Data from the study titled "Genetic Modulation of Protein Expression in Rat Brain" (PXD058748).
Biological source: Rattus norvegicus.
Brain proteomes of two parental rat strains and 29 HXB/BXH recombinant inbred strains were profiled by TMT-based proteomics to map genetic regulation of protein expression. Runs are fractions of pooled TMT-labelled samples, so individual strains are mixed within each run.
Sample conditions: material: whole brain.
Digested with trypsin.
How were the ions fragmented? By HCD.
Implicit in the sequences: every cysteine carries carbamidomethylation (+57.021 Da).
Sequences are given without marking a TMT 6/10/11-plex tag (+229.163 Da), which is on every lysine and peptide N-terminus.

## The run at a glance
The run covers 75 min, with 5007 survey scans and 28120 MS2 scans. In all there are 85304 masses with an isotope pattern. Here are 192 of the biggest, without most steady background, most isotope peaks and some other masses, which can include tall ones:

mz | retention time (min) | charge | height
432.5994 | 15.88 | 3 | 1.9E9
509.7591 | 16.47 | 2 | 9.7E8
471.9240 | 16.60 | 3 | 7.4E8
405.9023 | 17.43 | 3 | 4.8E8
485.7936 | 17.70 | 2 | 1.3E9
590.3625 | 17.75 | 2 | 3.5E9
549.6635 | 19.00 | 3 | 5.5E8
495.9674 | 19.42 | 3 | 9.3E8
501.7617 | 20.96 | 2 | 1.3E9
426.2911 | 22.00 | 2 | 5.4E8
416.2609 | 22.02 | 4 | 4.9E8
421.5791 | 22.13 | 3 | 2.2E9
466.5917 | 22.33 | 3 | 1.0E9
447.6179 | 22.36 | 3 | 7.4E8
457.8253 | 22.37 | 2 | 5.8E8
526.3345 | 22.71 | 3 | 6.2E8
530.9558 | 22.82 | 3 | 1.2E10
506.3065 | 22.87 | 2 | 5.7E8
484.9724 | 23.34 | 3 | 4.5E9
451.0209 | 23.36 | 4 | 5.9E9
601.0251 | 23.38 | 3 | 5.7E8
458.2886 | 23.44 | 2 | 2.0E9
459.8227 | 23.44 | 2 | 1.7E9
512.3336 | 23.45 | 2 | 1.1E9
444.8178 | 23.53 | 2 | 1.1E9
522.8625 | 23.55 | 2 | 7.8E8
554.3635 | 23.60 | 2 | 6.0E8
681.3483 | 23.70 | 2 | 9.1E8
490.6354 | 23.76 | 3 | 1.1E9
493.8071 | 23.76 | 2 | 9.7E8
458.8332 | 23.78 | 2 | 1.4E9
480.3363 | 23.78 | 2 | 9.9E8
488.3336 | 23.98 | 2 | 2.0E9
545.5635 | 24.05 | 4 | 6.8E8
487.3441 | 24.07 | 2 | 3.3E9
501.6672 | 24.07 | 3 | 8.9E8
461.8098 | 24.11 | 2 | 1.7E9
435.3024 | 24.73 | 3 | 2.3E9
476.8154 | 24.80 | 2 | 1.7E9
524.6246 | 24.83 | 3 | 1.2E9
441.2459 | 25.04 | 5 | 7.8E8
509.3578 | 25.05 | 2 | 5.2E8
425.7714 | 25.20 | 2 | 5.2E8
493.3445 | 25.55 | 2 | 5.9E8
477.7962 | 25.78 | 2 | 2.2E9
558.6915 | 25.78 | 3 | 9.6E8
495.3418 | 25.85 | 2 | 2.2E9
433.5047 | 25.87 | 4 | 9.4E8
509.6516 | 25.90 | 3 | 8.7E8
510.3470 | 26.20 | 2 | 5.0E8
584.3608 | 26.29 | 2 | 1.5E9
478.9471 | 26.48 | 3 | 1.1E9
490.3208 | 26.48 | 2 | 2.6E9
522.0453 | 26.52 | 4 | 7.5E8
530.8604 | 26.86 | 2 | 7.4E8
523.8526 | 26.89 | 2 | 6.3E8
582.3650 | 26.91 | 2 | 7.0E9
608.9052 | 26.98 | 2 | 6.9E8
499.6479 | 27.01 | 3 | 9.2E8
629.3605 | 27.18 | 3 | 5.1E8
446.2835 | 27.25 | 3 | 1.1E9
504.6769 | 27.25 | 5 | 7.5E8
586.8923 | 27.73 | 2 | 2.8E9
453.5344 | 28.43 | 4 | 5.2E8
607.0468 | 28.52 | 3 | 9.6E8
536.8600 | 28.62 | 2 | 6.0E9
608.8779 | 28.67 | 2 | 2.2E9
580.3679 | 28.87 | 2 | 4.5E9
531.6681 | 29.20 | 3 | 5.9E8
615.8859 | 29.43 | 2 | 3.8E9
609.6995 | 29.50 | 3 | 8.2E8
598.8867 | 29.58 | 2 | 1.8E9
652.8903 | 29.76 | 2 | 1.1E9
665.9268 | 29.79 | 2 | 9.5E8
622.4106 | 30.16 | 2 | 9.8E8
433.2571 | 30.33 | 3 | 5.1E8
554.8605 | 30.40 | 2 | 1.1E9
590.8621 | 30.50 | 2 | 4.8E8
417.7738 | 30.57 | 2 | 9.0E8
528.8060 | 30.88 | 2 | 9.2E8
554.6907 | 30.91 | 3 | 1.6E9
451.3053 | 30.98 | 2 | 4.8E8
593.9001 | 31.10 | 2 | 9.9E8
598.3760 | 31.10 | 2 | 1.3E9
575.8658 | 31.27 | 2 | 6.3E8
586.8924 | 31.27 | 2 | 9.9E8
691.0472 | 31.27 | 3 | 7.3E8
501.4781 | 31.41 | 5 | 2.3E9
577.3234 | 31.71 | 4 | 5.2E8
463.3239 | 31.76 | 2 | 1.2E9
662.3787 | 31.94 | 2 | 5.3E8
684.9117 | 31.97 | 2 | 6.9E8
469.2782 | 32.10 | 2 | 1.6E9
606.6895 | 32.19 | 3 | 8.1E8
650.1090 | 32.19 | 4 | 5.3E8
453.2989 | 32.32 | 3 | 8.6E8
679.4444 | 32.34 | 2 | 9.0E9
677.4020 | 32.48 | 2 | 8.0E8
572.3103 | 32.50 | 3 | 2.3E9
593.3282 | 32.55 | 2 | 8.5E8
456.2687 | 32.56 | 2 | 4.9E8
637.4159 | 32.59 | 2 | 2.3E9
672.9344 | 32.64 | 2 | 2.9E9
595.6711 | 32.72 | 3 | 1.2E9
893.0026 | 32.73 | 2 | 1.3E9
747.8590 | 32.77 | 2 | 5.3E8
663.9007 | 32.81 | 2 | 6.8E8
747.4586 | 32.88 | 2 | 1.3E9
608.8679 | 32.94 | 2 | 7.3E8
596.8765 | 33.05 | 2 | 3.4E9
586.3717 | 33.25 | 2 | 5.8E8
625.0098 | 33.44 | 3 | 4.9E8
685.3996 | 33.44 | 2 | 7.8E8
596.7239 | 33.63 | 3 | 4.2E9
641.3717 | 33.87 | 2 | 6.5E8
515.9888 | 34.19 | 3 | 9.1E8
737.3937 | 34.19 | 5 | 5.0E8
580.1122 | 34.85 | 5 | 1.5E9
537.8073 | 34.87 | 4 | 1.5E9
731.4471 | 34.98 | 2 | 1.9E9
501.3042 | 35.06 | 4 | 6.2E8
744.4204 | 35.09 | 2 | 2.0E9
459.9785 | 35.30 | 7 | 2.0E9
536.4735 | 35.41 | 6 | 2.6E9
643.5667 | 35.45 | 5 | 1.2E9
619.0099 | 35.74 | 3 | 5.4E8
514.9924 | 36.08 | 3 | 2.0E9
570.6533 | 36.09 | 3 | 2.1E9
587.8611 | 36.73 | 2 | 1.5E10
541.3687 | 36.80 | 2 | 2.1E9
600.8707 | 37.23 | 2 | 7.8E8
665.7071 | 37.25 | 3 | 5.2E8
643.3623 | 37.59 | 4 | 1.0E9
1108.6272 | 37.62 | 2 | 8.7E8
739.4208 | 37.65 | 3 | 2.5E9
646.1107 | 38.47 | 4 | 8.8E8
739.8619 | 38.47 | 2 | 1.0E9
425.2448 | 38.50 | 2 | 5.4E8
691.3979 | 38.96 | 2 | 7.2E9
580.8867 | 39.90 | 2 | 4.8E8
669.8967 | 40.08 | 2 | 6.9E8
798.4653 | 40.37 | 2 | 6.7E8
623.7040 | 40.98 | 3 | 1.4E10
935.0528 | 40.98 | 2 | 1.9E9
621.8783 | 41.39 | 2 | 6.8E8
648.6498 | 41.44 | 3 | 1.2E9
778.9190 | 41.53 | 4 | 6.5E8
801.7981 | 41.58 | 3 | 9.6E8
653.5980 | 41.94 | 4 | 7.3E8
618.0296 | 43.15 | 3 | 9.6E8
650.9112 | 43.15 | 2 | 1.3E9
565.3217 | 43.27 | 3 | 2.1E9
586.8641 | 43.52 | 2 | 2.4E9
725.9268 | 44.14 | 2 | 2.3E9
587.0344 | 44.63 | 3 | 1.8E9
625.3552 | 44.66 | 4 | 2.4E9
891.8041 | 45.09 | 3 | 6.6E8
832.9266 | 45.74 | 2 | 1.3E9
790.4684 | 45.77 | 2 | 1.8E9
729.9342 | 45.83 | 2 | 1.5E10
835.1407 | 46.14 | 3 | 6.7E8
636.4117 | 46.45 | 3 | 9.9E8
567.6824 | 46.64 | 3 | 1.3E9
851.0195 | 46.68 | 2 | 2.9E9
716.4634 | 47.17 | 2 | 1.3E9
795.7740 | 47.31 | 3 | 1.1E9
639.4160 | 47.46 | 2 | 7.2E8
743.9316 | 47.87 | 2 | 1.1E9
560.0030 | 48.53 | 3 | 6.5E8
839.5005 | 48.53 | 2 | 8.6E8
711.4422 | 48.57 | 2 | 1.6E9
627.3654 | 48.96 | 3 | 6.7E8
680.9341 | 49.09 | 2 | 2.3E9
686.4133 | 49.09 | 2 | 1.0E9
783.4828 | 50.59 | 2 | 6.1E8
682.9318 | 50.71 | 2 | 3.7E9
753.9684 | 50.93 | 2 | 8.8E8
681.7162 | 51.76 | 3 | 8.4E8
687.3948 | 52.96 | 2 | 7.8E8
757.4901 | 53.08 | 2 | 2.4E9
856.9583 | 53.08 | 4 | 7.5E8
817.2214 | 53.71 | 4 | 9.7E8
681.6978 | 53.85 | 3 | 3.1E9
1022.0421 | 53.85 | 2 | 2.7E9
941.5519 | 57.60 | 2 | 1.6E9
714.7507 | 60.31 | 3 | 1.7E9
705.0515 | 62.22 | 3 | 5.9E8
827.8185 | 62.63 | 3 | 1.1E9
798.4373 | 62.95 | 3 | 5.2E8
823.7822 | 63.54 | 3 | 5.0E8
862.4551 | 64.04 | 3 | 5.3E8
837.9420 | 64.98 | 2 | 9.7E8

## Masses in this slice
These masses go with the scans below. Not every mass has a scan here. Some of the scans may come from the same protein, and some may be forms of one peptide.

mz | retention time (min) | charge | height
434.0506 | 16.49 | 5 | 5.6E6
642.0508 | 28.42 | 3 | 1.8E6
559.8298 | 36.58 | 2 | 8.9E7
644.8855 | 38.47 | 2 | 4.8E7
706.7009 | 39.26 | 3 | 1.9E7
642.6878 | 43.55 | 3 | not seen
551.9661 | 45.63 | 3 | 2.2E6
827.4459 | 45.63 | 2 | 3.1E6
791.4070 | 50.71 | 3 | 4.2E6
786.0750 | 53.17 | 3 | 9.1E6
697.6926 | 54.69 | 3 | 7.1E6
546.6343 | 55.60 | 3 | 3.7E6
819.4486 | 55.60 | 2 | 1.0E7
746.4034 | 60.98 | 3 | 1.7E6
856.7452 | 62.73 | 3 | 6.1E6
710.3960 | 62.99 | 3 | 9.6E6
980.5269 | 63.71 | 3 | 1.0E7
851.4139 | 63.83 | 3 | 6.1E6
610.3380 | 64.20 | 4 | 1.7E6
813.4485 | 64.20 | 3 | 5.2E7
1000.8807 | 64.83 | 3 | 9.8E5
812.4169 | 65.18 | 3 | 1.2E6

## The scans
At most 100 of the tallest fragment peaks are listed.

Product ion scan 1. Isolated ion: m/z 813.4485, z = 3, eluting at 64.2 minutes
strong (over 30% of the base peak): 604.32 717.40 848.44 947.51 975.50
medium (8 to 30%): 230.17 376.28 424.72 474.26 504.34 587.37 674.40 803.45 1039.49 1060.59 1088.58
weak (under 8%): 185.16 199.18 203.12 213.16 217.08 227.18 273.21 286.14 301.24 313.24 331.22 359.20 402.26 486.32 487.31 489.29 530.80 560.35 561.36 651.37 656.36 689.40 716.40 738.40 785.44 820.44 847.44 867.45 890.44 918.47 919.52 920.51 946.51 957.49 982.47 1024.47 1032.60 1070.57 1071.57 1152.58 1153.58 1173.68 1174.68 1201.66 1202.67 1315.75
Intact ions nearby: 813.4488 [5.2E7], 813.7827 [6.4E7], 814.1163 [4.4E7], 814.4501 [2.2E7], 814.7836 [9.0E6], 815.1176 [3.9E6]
Proposed peptide: TASDLMVLLLLGDESM[Oxidation]QK
Certainty: 99%
From: Rap1 GTPase-GDP dissociation stimulator 1 (Rap1gds1, A0A0G2K1D2)
Interpreted peaks: y(1) +K 376.28 | y(2) +Q 504.34 | y(3) +M[Oxidation] 651.37 | y(4) +S 738.40 | y(5) +E 867.45 | y(6) +D 982.47 | y(7) +G 1039.49 | y(8) +L 1152.58 | b(1) +T 331.22 | b(2) +A 402.26 | b(3) +S 489.29 | b(4) +D 604.32 | b(5) +L 717.40 | b(6) +M 848.44 | b(7) +V 947.51 | b(8) +L 1060.59 | b(9) +L 1173.68 | y(2)-H2O 486.32 | y(2)-NH3 487.31 | y(3)-CH4SO 587.37 | y(4)-CH4SO 674.40 | y(5)-CH4SO 803.45 | y(6)-CH4SO 918.47 | y(7)-CH4SO 975.50 | y(8)-CH4SO 1088.58 | y(9)-CH4SO 1201.66 | a(5) 689.40 | a(6) 820.44 | a(7) 919.52 | a(8) 1032.60 | internal VL-CO 185.16 | internal LL-CO 199.18 | internal VL 213.16 | internal ES 217.08 | internal LL 227.18 | internal LGD 286.14 | intact tag 230.17 | a(7) iso1 920.51 | y(8) iso1 1153.58 | b(9) iso1 1174.68 | y(9)-CH4SO iso1 1202.67

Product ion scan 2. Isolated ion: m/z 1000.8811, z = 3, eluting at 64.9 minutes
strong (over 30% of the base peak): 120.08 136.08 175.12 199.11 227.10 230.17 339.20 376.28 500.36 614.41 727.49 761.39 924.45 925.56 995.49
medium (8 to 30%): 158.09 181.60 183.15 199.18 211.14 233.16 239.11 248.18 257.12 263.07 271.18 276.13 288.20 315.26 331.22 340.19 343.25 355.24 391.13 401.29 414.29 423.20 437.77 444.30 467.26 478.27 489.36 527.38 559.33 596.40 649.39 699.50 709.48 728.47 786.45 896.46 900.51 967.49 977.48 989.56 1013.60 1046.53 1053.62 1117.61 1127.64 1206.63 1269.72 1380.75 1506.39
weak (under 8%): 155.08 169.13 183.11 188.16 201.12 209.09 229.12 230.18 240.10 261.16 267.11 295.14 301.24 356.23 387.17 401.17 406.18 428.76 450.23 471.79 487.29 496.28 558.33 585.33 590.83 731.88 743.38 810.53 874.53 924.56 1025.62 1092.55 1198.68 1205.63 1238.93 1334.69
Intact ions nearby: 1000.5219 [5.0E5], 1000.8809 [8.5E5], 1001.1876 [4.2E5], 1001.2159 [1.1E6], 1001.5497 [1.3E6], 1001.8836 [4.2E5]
Proposed peptide: IALSLM[Oxidation]DQPELFQAANLGDLDVLLR
Certainty: 99%
From: PEX5-related protein (Pex5l, Q925N3)
Interpreted peaks: y(1) +R 175.12 | y(2) +L 288.20 | y(3) +L 401.29 | y(4) +V 500.36 | y(6) +LD 728.47 | y(8) +GD 900.51 | y(9) +L 1013.60 | y(10) +N 1127.64 | y(11) +A 1198.68 | y(12) +A 1269.72 | b(1) +I 343.25 | b(2) +A 414.29 | b(3) +L 527.38 | b(4) +S 614.41 | b(5) +L 727.49 | b(6) +M[Oxidation] 874.53 | b(7) +D 989.56 | b(8) +Q 1117.61 | y(1)-NH3 158.09 | y(2)-NH3 271.18 | y(13)-NH3 1380.75 | b(4)-H2O 596.40 | b(5)-H2O 709.48 | b(6)-CH4SO 810.53 | b(7)-CH4SO 925.56 | b(8)-CH4SO 1053.62 | a(1) 315.26 | a(5) 699.50 | internal AAN 257.12 | internal PEL 340.19 | internal M[Oxidation]DQ 391.13 | internal GDLD 401.17 | F immonium 120.08 | intact tag 230.17
Another precursor seems to contribute: TLDSDYAPLQQFFVVMEHCLK [z=3] - y(1) 376.28 | b(2) 444.30 | y(2) 489.36 | b(3) 559.33 | y(3) 649.39 | b(5) 761.39 | y(4) 786.45 | b(6) 924.45 | b(7) 995.49 | y(6) 1046.53 | b(8) 1092.55 | b(9) 1205.63

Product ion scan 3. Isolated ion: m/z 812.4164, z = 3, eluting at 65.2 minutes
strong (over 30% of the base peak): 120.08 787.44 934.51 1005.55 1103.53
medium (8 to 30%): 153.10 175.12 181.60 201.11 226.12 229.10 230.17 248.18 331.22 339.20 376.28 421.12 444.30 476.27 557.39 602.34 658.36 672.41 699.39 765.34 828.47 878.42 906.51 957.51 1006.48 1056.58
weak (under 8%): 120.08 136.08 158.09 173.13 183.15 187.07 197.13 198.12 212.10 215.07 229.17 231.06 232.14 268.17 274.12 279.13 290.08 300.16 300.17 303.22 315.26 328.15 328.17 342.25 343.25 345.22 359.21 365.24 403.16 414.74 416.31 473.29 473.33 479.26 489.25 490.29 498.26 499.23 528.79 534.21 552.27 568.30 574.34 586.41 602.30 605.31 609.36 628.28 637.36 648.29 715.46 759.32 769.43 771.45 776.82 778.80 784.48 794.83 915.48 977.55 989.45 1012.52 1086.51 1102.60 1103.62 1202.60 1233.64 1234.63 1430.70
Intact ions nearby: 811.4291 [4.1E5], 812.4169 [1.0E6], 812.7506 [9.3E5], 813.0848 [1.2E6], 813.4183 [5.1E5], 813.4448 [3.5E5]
Proposed peptide: TLLDDFAPMVPQLCEMLGR
Certainty: 99%
From: Importin-13 (Ipo13, Q9JM04)
Interpreted peaks: y(1) +R 175.12 | y(2) +G 232.14 | y(3) +L 345.22 | y(4) +M 476.27 | y(5) +E 605.31 | y(6) +C 765.34 | y(7) +L 878.42 | y(8) +Q 1006.48 | y(9) +P 1103.53 | y(9)++ 552.27 | y(10) +V 1202.60 | y(12) +PM 1430.70 | b(1) +T 331.22 | b(2) +L 444.30 | b(3) +L 557.39 | b(4) +D 672.41 | b(5) +D 787.44 | b(6) +F 934.51 | b(7) +A 1005.55 | b(8) +P 1102.60 | b(9) +M 1233.64 | y(1)-NH3 158.09 | y(8)-NH3 989.45 | y(9)-NH3 1086.51 | b(5)-H2O 769.43 | a(1) 303.22 | a(2) 416.31 | a(6) 906.51 | a(7) 977.55 | internal VP 197.13 | internal PQ-CO 198.12 | internal PM-CO 201.11 | internal PQ 226.12 | internal PM 229.10 | internal DD 231.06 | internal LC 274.12 | internal CE 290.08 | internal PMV 328.17 | internal PQL 339.20 | internal LCE 403.16 | internal CEM 421.12 | internal PQLC 499.23 | internal LCEM 534.21 | internal PQLCE 628.28 | internal PQLCEM 759.32 | F immonium 120.08 | intact tag 230.17 | b(9) iso1 1234.63

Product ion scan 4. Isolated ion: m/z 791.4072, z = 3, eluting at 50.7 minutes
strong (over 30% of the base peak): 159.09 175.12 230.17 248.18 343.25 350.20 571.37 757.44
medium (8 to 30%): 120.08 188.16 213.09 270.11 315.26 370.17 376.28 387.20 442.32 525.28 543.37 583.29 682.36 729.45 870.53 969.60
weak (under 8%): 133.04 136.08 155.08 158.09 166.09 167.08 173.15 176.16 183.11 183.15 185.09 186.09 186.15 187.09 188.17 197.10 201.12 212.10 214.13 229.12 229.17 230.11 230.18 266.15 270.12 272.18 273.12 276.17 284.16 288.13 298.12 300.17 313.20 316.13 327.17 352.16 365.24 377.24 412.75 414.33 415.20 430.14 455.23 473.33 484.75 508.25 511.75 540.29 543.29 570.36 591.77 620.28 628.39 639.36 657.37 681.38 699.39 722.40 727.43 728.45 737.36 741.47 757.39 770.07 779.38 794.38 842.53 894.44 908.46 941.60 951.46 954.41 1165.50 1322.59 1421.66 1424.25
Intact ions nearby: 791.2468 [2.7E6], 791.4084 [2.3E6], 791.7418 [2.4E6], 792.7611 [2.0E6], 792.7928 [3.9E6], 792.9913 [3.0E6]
Proposed peptide: LVEWIVM[Oxidation]QCGPDVGRPDR
Certainty: 99%
From: Transgelin (Tagln, P31232)
Interpreted peaks: y(1) +R 175.12 | y(3) +PD 387.20 | y(6) +VGR 699.39 | y(6)++ 350.20 | y(9)++ +GPD 484.75 | b(1) +L 343.25 | b(2) +V 442.32 | b(3) +E 571.37 | b(4) +W 757.44 | b(5) +I 870.53 | b(6) +V 969.60 | y(1)-NH3 158.09 | y(2)-NH3 273.12 | y(3)-NH3 370.17 | y(5)-NH3 583.29 | y(6)-H2O 681.38 | y(6)-NH3 682.36 | y(8)-NH3 894.44 | y(9)-NH3 951.46 | y(11)-NH3++ 620.28 | a(1) 315.26 | a(2) 414.33 | a(3) 543.37 | a(4) 729.45 | a(5) 842.53 | a(6) 941.60 | precursor-CH4SO+++ 770.07 | internal GP 155.08 | internal PD-CO 185.09 | internal VE-CO 201.12 | internal PD 213.09 | internal GR 214.13 | internal VE 229.12 | internal GPD 270.11 | internal WI-CO 272.18 | internal EW-CO 288.13 | internal EW-H2O 298.12 | internal WI 300.17 | internal VGR 313.20 | internal EW 316.13 | internal VEW 415.20 | internal CGPD 430.14 | internal PDVGR 525.28 | C(cam) immonium 133.04 | W immonium 159.09 | intact tag 230.17

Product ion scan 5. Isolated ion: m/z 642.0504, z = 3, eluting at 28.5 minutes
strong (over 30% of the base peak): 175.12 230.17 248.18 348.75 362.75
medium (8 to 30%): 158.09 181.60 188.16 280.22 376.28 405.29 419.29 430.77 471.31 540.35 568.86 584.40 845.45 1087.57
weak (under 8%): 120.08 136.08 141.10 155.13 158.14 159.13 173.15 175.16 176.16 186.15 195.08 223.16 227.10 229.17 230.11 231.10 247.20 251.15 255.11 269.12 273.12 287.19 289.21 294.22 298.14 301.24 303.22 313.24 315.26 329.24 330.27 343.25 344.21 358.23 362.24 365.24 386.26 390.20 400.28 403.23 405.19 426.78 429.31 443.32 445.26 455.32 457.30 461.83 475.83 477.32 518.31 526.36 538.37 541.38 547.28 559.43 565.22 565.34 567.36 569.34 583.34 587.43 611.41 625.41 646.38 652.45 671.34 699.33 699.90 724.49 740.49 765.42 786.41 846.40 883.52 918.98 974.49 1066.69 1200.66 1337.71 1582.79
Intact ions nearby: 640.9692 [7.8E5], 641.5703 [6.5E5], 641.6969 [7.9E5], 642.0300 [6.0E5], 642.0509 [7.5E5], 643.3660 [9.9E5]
Proposed peptide: KHIIEGLQGSLDR
Certainty: 99%
From: Voltage-gated potassium channel subunit beta-3 (Kcnab3, Q63494)
Interpreted peaks: y(1) +R 175.12 | y(3) +LD 403.23 | y(5) +GS 547.28 | y(8) +GLQ 845.45 | y(9) +E 974.49 | y(10) +I 1087.57 | y(11) +I 1200.66 | y(12) +H 1337.71 | b(1) +K 587.43 | b(1)++ 294.22 | b(2) +H 724.49 | b(2)++ 362.75 | b(3)++ +I 419.29 | b(4)++ +I 475.83 | b(5)++ +E 540.35 | b(6)++ +G 568.86 | b(7)++ +L 625.41 | y(1)-NH3 158.09 | y(2)-NH3 273.12 | a(1) 559.43 | intact tag 230.17

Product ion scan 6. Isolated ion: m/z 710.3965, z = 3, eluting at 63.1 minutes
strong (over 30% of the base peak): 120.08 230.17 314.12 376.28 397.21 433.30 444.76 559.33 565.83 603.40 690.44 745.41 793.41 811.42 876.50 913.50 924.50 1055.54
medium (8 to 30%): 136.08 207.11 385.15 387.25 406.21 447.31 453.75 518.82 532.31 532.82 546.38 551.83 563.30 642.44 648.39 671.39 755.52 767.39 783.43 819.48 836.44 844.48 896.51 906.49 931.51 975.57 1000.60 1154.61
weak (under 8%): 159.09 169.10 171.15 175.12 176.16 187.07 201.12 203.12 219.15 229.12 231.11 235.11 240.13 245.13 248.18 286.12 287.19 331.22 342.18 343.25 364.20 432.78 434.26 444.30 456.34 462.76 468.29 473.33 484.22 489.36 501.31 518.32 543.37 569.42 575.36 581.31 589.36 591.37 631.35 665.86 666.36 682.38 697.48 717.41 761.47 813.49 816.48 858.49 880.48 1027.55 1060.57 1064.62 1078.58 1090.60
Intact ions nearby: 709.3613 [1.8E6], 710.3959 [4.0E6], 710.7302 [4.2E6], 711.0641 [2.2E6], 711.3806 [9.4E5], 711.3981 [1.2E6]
Proposed peptide: GFEFTLMVVGESGLGK
Certainty: 99%
From: Septin-7 (Septin7, Q9WVC0) (or a close relative)
Interpreted peaks: y(1) +K 376.28 | y(2) +G 433.30 | y(3) +L 546.38 | y(4) +G 603.40 | y(5) +S 690.44 | y(6) +E 819.48 | y(7) +G 876.50 | y(8) +V 975.57 | b(1) +G 287.19 | b(2) +F 434.26 | b(3) +E 563.30 | b(5) +FT 811.42 | b(6) +L 924.50 | b(7) +M 1055.54 | b(8) +V 1154.61 | y(7)-H2O 858.49 | b(5)-H2O 793.41 | b(6)-H2O 906.49 | a(5) 783.43 | a(6) 896.51 | a(7) 1027.55 | internal GE 187.07 | F immonium 120.08 | intact tag 230.17

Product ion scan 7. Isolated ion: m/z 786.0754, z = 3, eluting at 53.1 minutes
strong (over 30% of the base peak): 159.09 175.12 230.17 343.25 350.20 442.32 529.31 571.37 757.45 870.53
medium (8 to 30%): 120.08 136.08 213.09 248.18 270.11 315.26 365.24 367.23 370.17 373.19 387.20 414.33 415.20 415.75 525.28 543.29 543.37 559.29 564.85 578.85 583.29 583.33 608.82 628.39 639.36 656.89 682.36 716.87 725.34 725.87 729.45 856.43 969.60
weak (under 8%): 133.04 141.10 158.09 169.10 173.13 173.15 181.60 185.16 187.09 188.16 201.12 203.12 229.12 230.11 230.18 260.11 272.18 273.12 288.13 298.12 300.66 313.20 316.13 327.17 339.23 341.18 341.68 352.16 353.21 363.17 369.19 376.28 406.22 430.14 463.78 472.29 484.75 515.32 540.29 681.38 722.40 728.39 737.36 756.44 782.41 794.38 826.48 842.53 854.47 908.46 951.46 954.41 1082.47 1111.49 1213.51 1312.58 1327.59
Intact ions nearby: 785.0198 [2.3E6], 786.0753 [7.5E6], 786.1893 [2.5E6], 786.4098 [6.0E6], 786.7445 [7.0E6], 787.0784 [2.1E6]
Compared with scan 4, the neutral mass is about 16.00 Da lighter. The peaks in common include that scan's b(3), b(4), b(5), b(6), y(1), y(3), y(6)++ and y(9)++.
Proposed peptide: LVEWIVMQCGPDVGRPDR
Certainty: 99%
From: Transgelin (Tagln, P31232)
Interpreted peaks: y(1) +R 175.12 | y(3) +PD 387.20 | y(5)++ +GR 300.66 | y(6)++ +V 350.20 | y(9)++ +GPD 484.75 | b(1) +L 343.25 | b(2) +V 442.32 | b(3) +E 571.37 | b(4) +W 757.45 | b(5) +I 870.53 | b(6) +V 969.60 | y(1)-NH3 158.09 | y(2)-NH3 273.12 | y(3)-H2O 369.19 | y(3)-NH3 370.17 | y(5)-NH3 583.29 | y(6)-H2O 681.38 | y(6)-NH3 682.36 | y(6)-NH3++ 341.68 | y(9)-NH3 951.46 | y(10)-NH3 1111.49 | a(1) 315.26 | a(2) 414.33 | a(3) 543.37 | a(4) 729.45 | a(5) 842.53 | internal VE-CO 201.12 | internal PD 213.09 | internal VE 229.12 | internal MQ 260.11 | internal GPD 270.11 | internal EW-CO 288.13 | internal EW-H2O 298.12 | internal VGR 313.20 | internal EW 316.13 | internal VEW 415.20 | internal CGPD 430.14 | internal PDVGR 525.28 | C(cam) immonium 133.04 | W immonium 159.09 | intact tag 230.17

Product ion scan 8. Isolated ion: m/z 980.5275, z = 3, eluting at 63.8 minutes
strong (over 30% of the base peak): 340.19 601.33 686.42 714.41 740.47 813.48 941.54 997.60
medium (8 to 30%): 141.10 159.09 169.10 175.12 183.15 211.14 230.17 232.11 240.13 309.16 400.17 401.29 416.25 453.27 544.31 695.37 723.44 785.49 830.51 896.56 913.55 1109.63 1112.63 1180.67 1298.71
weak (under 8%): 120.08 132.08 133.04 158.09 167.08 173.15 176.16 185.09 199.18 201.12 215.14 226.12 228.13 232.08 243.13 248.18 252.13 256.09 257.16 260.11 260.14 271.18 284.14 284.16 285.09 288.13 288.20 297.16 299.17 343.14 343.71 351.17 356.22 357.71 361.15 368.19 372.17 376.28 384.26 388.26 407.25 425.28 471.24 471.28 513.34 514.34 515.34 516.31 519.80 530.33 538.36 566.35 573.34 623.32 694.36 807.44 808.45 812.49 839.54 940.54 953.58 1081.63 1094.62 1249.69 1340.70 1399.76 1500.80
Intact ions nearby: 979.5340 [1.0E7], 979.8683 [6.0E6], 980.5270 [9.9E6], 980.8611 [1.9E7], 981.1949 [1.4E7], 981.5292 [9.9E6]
Proposed peptide: WQGLVQPAACVTTWDTGVPLELLR
Certainty: 99%
From: 2-oxoadipate dehydrogenase complex component E1 (Dhtkd1, Q4KLP0)
Interpreted peaks: y(1) +R 175.12 | y(2) +L 288.20 | y(3) +L 401.29 | y(4) +E 530.33 | y(6) +PL 740.47 | y(7) +V 839.54 | y(8) +G 896.56 | y(9) +T 997.60 | y(10) +D 1112.63 | y(11) +W 1298.71 | y(12) +T 1399.76 | y(13) +T 1500.80 | b(1) +W 416.25 | b(2) +Q 544.31 | b(3) +G 601.33 | b(4) +L 714.41 | b(5) +V 813.48 | b(6) +Q 941.54 | b(8) +PA 1109.63 | b(9) +A 1180.67 | b(10) +C 1340.70 | y(1)-NH3 158.09 | y(2)-NH3 271.18 | y(3)-NH3 384.26 | y(6)-NH3 723.44 | y(10)-H2O 1094.62 | a(1) 388.26 | a(2) 516.31 | a(3) 573.34 | a(4) 686.42 | a(5) 785.49 | a(6) 913.55 | a(8) 1081.63 | internal PA-CO 141.10 | internal PA 169.10 | internal PL-CO 183.15 | internal VT 201.12 | internal PL 211.14 | internal LE-CO 215.14 | internal QP 226.12 | internal VQ 228.13 | internal AC 232.08 | internal CV-CO 232.11 | internal PAA 240.13 | internal LE 243.13 | internal CV 260.11 | internal TW-CO 260.14 | internal TW 288.13 | internal QPA 297.16 | internal QGL 299.17 | internal PLE 340.19 | internal CVT-H2O 343.14 | internal LEL 356.22 | internal CVT 361.15 | internal QPAA 368.19 | internal PAAC 400.17 | internal PLEL 453.27 | internal PLELL 566.35 | C(cam) immonium 133.04 | W immonium 159.09 | intact tag 230.17

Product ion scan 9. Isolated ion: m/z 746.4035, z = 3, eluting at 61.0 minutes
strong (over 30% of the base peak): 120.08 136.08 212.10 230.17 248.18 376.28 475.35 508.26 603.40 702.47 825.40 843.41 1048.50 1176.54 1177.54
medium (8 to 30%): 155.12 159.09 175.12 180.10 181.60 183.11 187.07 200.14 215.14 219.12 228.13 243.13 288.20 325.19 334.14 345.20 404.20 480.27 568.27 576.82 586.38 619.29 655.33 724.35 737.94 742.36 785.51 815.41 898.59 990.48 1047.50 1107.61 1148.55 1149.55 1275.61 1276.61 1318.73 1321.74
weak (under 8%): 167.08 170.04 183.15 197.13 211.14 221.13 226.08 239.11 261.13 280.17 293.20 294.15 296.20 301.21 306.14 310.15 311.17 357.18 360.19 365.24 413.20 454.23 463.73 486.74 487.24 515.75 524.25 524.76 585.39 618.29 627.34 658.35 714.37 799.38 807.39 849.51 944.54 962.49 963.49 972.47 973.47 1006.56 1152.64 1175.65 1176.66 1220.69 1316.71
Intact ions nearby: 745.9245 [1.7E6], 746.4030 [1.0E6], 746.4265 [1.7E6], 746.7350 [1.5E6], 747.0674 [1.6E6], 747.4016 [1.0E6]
Proposed peptide: DYFSTFGEVLM[Oxidation]VQVK
Certainty: 99%
From: TAR DNA-binding protein 43 (Tardbp, A0A8I6GLU8)
Interpreted peaks: y(1) +K 376.28 | y(2) +V 475.35 | y(3) +Q 603.40 | y(4) +V 702.47 | y(5) +M[Oxidation] 849.51 | b(1) +D 345.20 | b(2) +Y 508.26 | b(3) +F 655.33 | b(4) +S 742.36 | b(5) +T 843.41 | b(6) +F 990.48 | b(7) +G 1047.50 | b(8) +E 1176.54 | b(9) +V 1275.61 | y(3)-H2O 585.39 | y(3)-NH3 586.38 | y(5)-CH4SO 785.51 | y(6)-CH4SO 898.59 | b(4)-H2O 724.35 | b(5)-H2O 825.40 | b(6)-H2O 972.47 | a(2) 480.27 | a(3) 627.34 | a(4) 714.37 | a(5) 815.41 | a(6) 962.49 | a(8) 1148.55 | internal GE 187.07 | internal VQ-CO 200.14 | internal VQ 228.13 | internal LM[Oxidation] 261.13 | internal TFG 306.14 | internal FGE 334.14 | internal VLM[Oxidation] 360.19 | F immonium 120.08 | Y immonium 136.08 | intact tag 230.17 | a(6) iso1 963.49 | b(6)-H2O iso1 973.47 | b(7) iso1 1048.50 | b(8) iso1 1177.54 | b(9) iso1 1276.61

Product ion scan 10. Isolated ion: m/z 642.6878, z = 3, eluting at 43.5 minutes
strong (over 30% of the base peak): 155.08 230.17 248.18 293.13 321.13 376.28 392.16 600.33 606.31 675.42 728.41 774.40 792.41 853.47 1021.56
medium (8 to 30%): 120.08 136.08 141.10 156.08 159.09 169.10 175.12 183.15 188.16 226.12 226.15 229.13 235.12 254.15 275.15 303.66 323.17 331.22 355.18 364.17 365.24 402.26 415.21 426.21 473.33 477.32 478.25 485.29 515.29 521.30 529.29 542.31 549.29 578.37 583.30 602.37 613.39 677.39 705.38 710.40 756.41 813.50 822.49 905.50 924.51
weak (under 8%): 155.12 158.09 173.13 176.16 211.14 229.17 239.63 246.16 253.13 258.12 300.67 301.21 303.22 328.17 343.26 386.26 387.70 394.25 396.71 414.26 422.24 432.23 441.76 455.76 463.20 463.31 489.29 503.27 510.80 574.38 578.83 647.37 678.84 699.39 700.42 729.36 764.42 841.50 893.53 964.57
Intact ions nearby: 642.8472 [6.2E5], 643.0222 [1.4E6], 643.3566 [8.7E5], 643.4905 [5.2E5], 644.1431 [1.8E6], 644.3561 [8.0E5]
Proposed peptide: TM[Oxidation]AGVSLPAPGVPAWAR
Certainty: 99%
From: Male-enhanced antigen 1 (Mea1, Q5FVH7)
Interpreted peaks: y(1) +R 175.12 | y(2) +A 246.16 | y(3) +W 432.23 | y(4) +A 503.27 | y(5) +P 600.33 | y(5)++ 300.67 | y(6) +V 699.39 | y(7) +G 756.41 | y(8) +P 853.47 | y(9) +A 924.51 | y(10) +P 1021.56 | b(1) +T 331.22 | b(2) +M[Oxidation] 478.25 | b(3) +A 549.29 | b(4) +G 606.31 | b(5) +V 705.38 | b(6) +S 792.41 | b(7) +L 905.50 | y(1)-NH3 158.09 | y(3)-NH3 415.21 | y(5)-NH3 583.30 | b(2)-CH4SO 414.26 | b(3)-CH4SO 485.29 | b(4)-CH4SO 542.31 | b(6)-CH4SO 728.41 | b(6)-H2O 774.40 | b(7)-CH4SO 841.50 | a(1) 303.22 | a(3) 521.30 | a(5) 677.39 | a(6) 764.42 | internal APG 226.12 | internal PGV 254.15 | internal PAPG 323.17 | internal PAW 355.18 | internal PAPGV 422.24 | internal PAWA 426.21 | W immonium 159.09 | intact tag 230.17

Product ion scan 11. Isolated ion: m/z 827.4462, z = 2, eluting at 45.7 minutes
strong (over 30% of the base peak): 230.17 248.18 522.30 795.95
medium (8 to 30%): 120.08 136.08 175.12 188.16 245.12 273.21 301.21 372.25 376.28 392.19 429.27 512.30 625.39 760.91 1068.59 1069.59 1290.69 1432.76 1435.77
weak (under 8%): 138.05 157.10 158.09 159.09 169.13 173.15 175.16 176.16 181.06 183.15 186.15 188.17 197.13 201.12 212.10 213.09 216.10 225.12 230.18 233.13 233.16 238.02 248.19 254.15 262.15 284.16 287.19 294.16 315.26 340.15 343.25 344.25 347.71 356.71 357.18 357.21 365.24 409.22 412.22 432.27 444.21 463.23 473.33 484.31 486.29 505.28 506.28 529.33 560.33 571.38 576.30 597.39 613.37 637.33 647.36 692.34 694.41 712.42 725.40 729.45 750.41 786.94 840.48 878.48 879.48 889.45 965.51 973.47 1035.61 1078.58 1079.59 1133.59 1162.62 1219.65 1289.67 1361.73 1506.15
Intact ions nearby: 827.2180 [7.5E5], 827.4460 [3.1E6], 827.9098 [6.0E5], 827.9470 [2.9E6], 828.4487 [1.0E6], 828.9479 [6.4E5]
Proposed peptide: AAGM[Oxidation]LSQLDLFSR
Certainty: 99%
From: Immunoglobulin-binding protein 1 (Igbp1, O08836)
Interpreted peaks: y(1) +R 175.12 | y(2) +S 262.15 | y(3) +F 409.22 | y(4) +L 522.30 | y(5) +D 637.33 | y(6) +L 750.41 | y(7) +Q 878.48 | y(8) +S 965.51 | y(9) +L 1078.58 | b(1) +A 301.21 | b(2) +A 372.25 | b(3) +G 429.27 | b(4) +M[Oxidation] 576.30 | y(1)-NH3 158.09 | y(2)-NH3 245.12 | y(3)-NH3 392.19 | y(4)-NH3 505.28 | b(4)-CH4SO 512.30 | b(5)-CH4SO 625.39 | b(6)-CH4SO 712.42 | b(7)-CH4SO 840.48 | b(9)-CH4SO 1068.59 | a(1) 273.21 | a(2) 344.25 | internal QLD 357.18 | internal SQLD 444.21 | F immonium 120.08 | intact tag 230.17 | b(9)-CH4SO iso1 1069.59

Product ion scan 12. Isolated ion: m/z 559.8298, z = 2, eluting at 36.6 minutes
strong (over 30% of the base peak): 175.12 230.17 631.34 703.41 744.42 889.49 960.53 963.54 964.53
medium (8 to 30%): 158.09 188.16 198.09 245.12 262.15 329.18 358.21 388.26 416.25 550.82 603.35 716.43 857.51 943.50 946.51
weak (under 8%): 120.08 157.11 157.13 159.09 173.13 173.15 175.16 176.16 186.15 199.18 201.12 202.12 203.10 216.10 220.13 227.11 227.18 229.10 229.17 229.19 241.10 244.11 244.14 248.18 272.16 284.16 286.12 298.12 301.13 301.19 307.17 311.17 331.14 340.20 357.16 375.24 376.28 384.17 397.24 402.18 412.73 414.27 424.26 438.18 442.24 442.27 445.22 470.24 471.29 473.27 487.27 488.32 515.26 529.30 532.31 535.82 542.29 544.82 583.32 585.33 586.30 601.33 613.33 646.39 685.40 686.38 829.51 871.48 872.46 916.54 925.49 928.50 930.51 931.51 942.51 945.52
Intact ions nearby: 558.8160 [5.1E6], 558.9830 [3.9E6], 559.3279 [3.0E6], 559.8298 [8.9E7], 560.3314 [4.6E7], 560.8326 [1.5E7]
Proposed peptide: WGSALLSR
Certainty: 85%
Competing matches: another sequence or form - 15%
From: PEX5-related protein (Pex5l, Q925N3)
Interpreted peaks: y(1) +R 175.12 | y(2) +S 262.15 | y(3) +L 375.24 | y(4) +L 488.32 | y(6) +SA 646.39 | y(7) +G 703.41 | b(1) +W 416.25 | b(2) +G 473.27 | b(4) +SA 631.34 | b(5) +L 744.42 | b(6) +L 857.51 | y(1)-H2O 157.11 | y(1)-NH3 158.09 | y(2)-H2O 244.14 | y(2)-NH3 245.12 | y(3)-NH3 358.21 | y(4)-NH3 471.29 | y(7)-H2O 685.40 | y(7)-NH3 686.38 | b(3)-H2O 542.29 | b(4)-H2O 613.33 | a(1) 388.26 | a(3) 532.31 | a(4) 603.35 | a(5) 716.43 | a(6) 829.51 | precursor-H2O++ 550.82 | internal LS-CO 173.13 | internal GSA-H2O 198.09 | internal LL-CO 199.18 | internal LS 201.12 | internal GSA 216.10 | internal LL 227.18 | internal SAL 272.16 | internal GSAL 329.18 | W immonium 159.09 | intact tag 230.17

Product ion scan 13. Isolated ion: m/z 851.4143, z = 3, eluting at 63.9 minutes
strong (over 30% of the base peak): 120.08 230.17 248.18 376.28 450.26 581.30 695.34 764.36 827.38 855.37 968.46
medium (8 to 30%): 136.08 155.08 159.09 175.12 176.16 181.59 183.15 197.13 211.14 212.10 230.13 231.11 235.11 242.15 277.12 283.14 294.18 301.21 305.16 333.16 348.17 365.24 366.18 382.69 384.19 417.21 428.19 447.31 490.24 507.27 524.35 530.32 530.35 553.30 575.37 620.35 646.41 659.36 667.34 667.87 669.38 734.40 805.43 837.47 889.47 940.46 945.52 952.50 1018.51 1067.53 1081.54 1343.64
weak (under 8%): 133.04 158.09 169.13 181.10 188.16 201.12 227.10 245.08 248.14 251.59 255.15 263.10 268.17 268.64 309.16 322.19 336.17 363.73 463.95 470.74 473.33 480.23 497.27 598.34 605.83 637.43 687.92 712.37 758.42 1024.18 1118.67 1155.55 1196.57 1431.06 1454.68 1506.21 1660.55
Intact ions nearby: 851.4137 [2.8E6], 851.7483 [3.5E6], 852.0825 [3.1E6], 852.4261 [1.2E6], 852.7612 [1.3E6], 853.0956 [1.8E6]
Proposed peptide: YGMNCLIQFEDFANLNAFR
Certainty: 99%
From: NADP-dependent malic enzyme (Me1, P13697)
Interpreted peaks: y(1) +R 175.12 | y(2) +F 322.19 | y(4) +NA 507.27 | y(5) +L 620.35 | y(6) +N 734.40 | y(7) +A 805.43 | y(8) +F 952.50 | y(9) +D 1067.53 | y(10) +E 1196.57 | y(11) +F 1343.64 | b(2) +YG 450.26 | b(3) +M 581.30 | b(4) +N 695.34 | b(5) +C 855.37 | b(6) +L 968.46 | b(7) +I 1081.54 | y(1)-NH3 158.09 | y(2)-NH3 305.16 | y(4)-NH3 490.24 | y(12)-NH3 1454.68 | a(1) 365.24 | a(3) 553.30 | a(4) 667.34 | a(5) 827.38 | a(6) 940.46 | internal FAN 333.16 | F immonium 120.08 | C(cam) immonium 133.04 | Y immonium 136.08 | intact tag 230.17

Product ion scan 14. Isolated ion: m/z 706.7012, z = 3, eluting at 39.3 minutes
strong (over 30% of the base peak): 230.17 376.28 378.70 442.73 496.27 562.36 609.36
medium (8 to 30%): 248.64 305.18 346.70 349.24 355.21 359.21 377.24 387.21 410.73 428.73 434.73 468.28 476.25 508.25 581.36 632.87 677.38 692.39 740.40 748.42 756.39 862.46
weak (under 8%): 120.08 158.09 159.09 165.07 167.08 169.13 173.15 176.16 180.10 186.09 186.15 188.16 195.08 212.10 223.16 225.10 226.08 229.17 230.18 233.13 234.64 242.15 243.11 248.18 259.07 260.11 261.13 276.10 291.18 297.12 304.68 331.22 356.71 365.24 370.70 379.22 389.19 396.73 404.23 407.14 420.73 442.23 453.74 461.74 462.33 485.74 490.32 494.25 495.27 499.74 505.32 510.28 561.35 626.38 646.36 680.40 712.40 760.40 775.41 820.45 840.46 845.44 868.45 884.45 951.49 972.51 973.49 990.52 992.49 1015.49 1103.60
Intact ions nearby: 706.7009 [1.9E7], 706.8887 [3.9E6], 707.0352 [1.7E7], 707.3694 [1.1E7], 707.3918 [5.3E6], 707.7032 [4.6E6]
Proposed peptide: EHIMQM[Oxidation]LQNADWK
Certainty: 75%
Competing matches: EHIM[Oxidation]QMLQNADWK - 25%
From: Importin 5 (Ipo5, A0ABK0LAL4)
Interpreted peaks under the best match: y(1) +K 376.28 | y(2) +W 562.36 | y(3) +D 677.38 | y(4) +A 748.42 | y(5) +N 862.46 | y(6) +Q 990.52 | y(7) +L 1103.60 | b(1) +E 359.21 | b(2) +H 496.27 | b(2)++ 248.64 | b(3) +I 609.36 | b(3)++ 305.18 | b(4) +M 740.40 | b(4)++ 370.70 | b(5) +Q 868.45 | b(5)++ 434.73 | b(6) +M[Oxidation] 1015.49 | b(6)++ 508.25 | y(5)-NH3 845.44 | y(6)-H2O 972.51 | y(6)-NH3 973.49 | b(6)-CH4SO 951.49 | b(6)-NH3++ 499.74 | a(1) 331.22 | a(2) 468.28 | a(3) 581.36 | a(4) 712.40 | a(5) 840.46 | internal NA-CO 158.09 | internal NA 186.09 | internal M[Oxidation]L-CO 233.13 | internal LQ 242.15 | internal QN 243.11 | internal MQ 260.11 | internal M[Oxidation]L 261.13 | internal QM[Oxidation] 276.10 | internal QM[Oxidation]L 389.19 | internal MQM[Oxidation] 407.14 | W immonium 159.09 | intact tag 230.17

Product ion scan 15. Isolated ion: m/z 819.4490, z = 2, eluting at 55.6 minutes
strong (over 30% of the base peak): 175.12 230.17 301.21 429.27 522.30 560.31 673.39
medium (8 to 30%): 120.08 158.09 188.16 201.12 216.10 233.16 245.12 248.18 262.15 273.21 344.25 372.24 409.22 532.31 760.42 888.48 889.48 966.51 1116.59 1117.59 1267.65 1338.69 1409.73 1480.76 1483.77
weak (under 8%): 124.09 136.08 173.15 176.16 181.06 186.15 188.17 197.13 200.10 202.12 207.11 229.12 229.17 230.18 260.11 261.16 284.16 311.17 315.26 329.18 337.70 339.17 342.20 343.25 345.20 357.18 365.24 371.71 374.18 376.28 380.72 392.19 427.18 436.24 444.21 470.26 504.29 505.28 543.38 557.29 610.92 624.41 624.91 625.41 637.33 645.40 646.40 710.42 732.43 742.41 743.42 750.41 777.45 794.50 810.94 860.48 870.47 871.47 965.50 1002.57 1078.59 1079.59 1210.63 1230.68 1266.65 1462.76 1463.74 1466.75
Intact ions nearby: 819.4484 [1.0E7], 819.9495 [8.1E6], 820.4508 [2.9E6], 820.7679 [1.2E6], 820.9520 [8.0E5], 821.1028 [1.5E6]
Relative to scan 11, this peptide measures about 15.99 Da lighter. Recurring here: that scan's y(1), y(2), y(3), y(4), y(5), y(6), y(8) and y(9). Moved by the same mass: scan 11's b(4) to 560.31.
Proposed peptide: AAGMLSQLDLFSR
Certainty: 99%
From: Immunoglobulin-binding protein 1 (Igbp1, O08836)
Interpreted peaks: y(1) +R 175.12 | y(2) +S 262.15 | y(3) +F 409.22 | y(4) +L 522.30 | y(5) +D 637.33 | y(6) +L 750.41 | y(8) +SQ 965.50 | y(9) +L 1078.59 | y(11) +GM 1266.65 | b(1) +A 301.21 | b(2) +A 372.24 | b(3) +G 429.27 | b(4) +M 560.31 | b(5) +L 673.39 | b(6) +S 760.42 | b(7) +Q 888.48 | b(9) +LD 1116.59 | y(1)-NH3 158.09 | y(2)-NH3 245.12 | y(3)-NH3 392.19 | y(4)-H2O 504.29 | y(4)-NH3 505.28 | b(6)-H2O 742.41 | b(7)-H2O 870.47 | a(1) 273.21 | a(2) 344.25 | a(4) 532.31 | a(5) 645.40 | a(6) 732.43 | a(7) 860.48 | internal LS 201.12 | internal SQ 216.10 | internal LD 229.12 | internal LF-CO 233.16 | internal AGM 260.11 | internal LF 261.16 | internal LSQ-H2O 311.17 | internal LSQ 329.18 | internal LDL 342.20 | internal QLD 357.18 | internal SQLD 444.21 | F immonium 120.08 | intact tag 230.17

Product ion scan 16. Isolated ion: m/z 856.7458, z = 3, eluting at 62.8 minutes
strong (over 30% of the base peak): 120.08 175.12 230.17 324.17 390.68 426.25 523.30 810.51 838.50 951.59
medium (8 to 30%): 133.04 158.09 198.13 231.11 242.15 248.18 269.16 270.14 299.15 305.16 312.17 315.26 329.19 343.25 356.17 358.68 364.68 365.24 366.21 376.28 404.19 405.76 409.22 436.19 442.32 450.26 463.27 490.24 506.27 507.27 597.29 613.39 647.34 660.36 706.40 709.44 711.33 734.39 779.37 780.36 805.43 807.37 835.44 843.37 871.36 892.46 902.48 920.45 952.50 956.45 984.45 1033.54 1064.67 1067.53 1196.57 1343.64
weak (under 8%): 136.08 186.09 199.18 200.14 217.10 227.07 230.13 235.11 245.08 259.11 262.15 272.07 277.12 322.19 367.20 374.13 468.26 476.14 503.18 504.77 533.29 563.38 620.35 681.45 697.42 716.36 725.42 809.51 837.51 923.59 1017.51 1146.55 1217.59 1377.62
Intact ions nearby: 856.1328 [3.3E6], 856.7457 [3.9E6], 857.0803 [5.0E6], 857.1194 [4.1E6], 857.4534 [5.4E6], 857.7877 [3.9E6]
Relative to scan 13, the neutral mass is about 15.99 Da heavier. Shared peaks include that scan's y(4), y(5), y(6), y(7), y(8), y(9), y(10) and y(11). Moved by the same mass: scan 13's b(3) to 597.29, b(4) to 711.33, b(5) to 871.36, b(6) to 984.45.
Proposed peptide: YGM[Oxidation]NCLIQFEDFANLNAFR
Certainty: 99%
From: NADP-dependent malic enzyme (Me1, P13697)
Interpreted peaks: y(1) +R 175.12 | y(2) +F 322.19 | y(4) +NA 507.27 | y(5) +L 620.35 | y(6) +N 734.39 | y(7) +A 805.43 | y(8) +F 952.50 | y(9) +D 1067.53 | y(10) +E 1196.57 | y(11) +F 1343.64 | b(2) +YG 450.26 | b(3) +M[Oxidation] 597.29 | b(4) +N 711.33 | b(5) +C 871.36 | b(6) +L 984.45 | y(1)-NH3 158.09 | y(2)-NH3 305.16 | y(4)-NH3 490.24 | y(15)-H2O++ 920.45 | b(3)-CH4SO 533.29 | b(4)-CH4SO 647.34 | b(5)-CH4SO 807.37 | b(7)-CH4SO 1033.54 | a(1) 365.24 | a(5) 843.37 | a(6) 956.45 | F immonium 120.08 | C(cam) immonium 133.04 | Y immonium 136.08 | intact tag 230.17

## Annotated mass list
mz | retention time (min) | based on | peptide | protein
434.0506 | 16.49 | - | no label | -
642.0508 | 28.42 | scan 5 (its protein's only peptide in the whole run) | KHIIEGLQGSLDR | Kcnab3 (rests on one peptide)
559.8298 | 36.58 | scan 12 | WGSALLSR | Pex5l
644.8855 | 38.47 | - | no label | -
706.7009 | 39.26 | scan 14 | EHIMQM[Oxidation]LQNADWK (site uncertain) | Ipo5
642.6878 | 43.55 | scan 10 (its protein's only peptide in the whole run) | TM[Oxidation]AGVSLPAPGVPAWAR | Mea1 (rests on one peptide)
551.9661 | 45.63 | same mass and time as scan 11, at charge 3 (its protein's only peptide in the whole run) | AAGM[Oxidation]LSQLDLFSR | Igbp1 (rests on one peptide)
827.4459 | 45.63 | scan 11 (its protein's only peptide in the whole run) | AAGM[Oxidation]LSQLDLFSR | Igbp1 (rests on one peptide)
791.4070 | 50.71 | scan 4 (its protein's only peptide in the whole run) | LVEWIVM[Oxidation]QCGPDVGRPDR | Tagln (rests on one peptide)
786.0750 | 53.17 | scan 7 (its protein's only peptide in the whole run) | LVEWIVMQCGPDVGRPDR | Tagln (rests on one peptide)
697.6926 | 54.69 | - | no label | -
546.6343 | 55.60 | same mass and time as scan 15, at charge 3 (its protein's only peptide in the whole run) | AAGMLSQLDLFSR | Igbp1 (rests on one peptide)
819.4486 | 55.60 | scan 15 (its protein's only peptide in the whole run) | AAGMLSQLDLFSR | Igbp1 (rests on one peptide)
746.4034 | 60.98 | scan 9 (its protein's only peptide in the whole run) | DYFSTFGEVLM[Oxidation]VQVK | Tardbp (rests on one peptide)
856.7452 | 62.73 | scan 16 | YGM[Oxidation]NCLIQFEDFANLNAFR | Me1
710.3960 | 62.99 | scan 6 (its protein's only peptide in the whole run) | GFEFTLMVVGESGLGK | Septin7 (or a close relative) (rests on one peptide)
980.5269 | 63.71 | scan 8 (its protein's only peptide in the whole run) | WQGLVQPAACVTTWDTGVPLELLR | Dhtkd1 (rests on one peptide)
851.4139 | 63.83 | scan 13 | YGMNCLIQFEDFANLNAFR | Me1
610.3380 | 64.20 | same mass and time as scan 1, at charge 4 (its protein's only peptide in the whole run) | TASDLMVLLLLGDESM[Oxidation]QK | Rap1gds1 (rests on one peptide)
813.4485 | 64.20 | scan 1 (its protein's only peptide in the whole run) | TASDLMVLLLLGDESM[Oxidation]QK | Rap1gds1 (rests on one peptide)
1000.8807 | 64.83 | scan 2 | IALSLM[Oxidation]DQPELFQAANLGDLDVLLR | Pex5l
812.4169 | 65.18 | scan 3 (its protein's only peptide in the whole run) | TLLDDFAPMVPQLCEMLGR | Ipo13 (rests on one peptide)

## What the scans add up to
- Scans 2 and 12: 2 peptides of PEX5-related protein (Pex5l, Q925N3). These scans cover residues 227-234 and 572-596 of its 602 residues.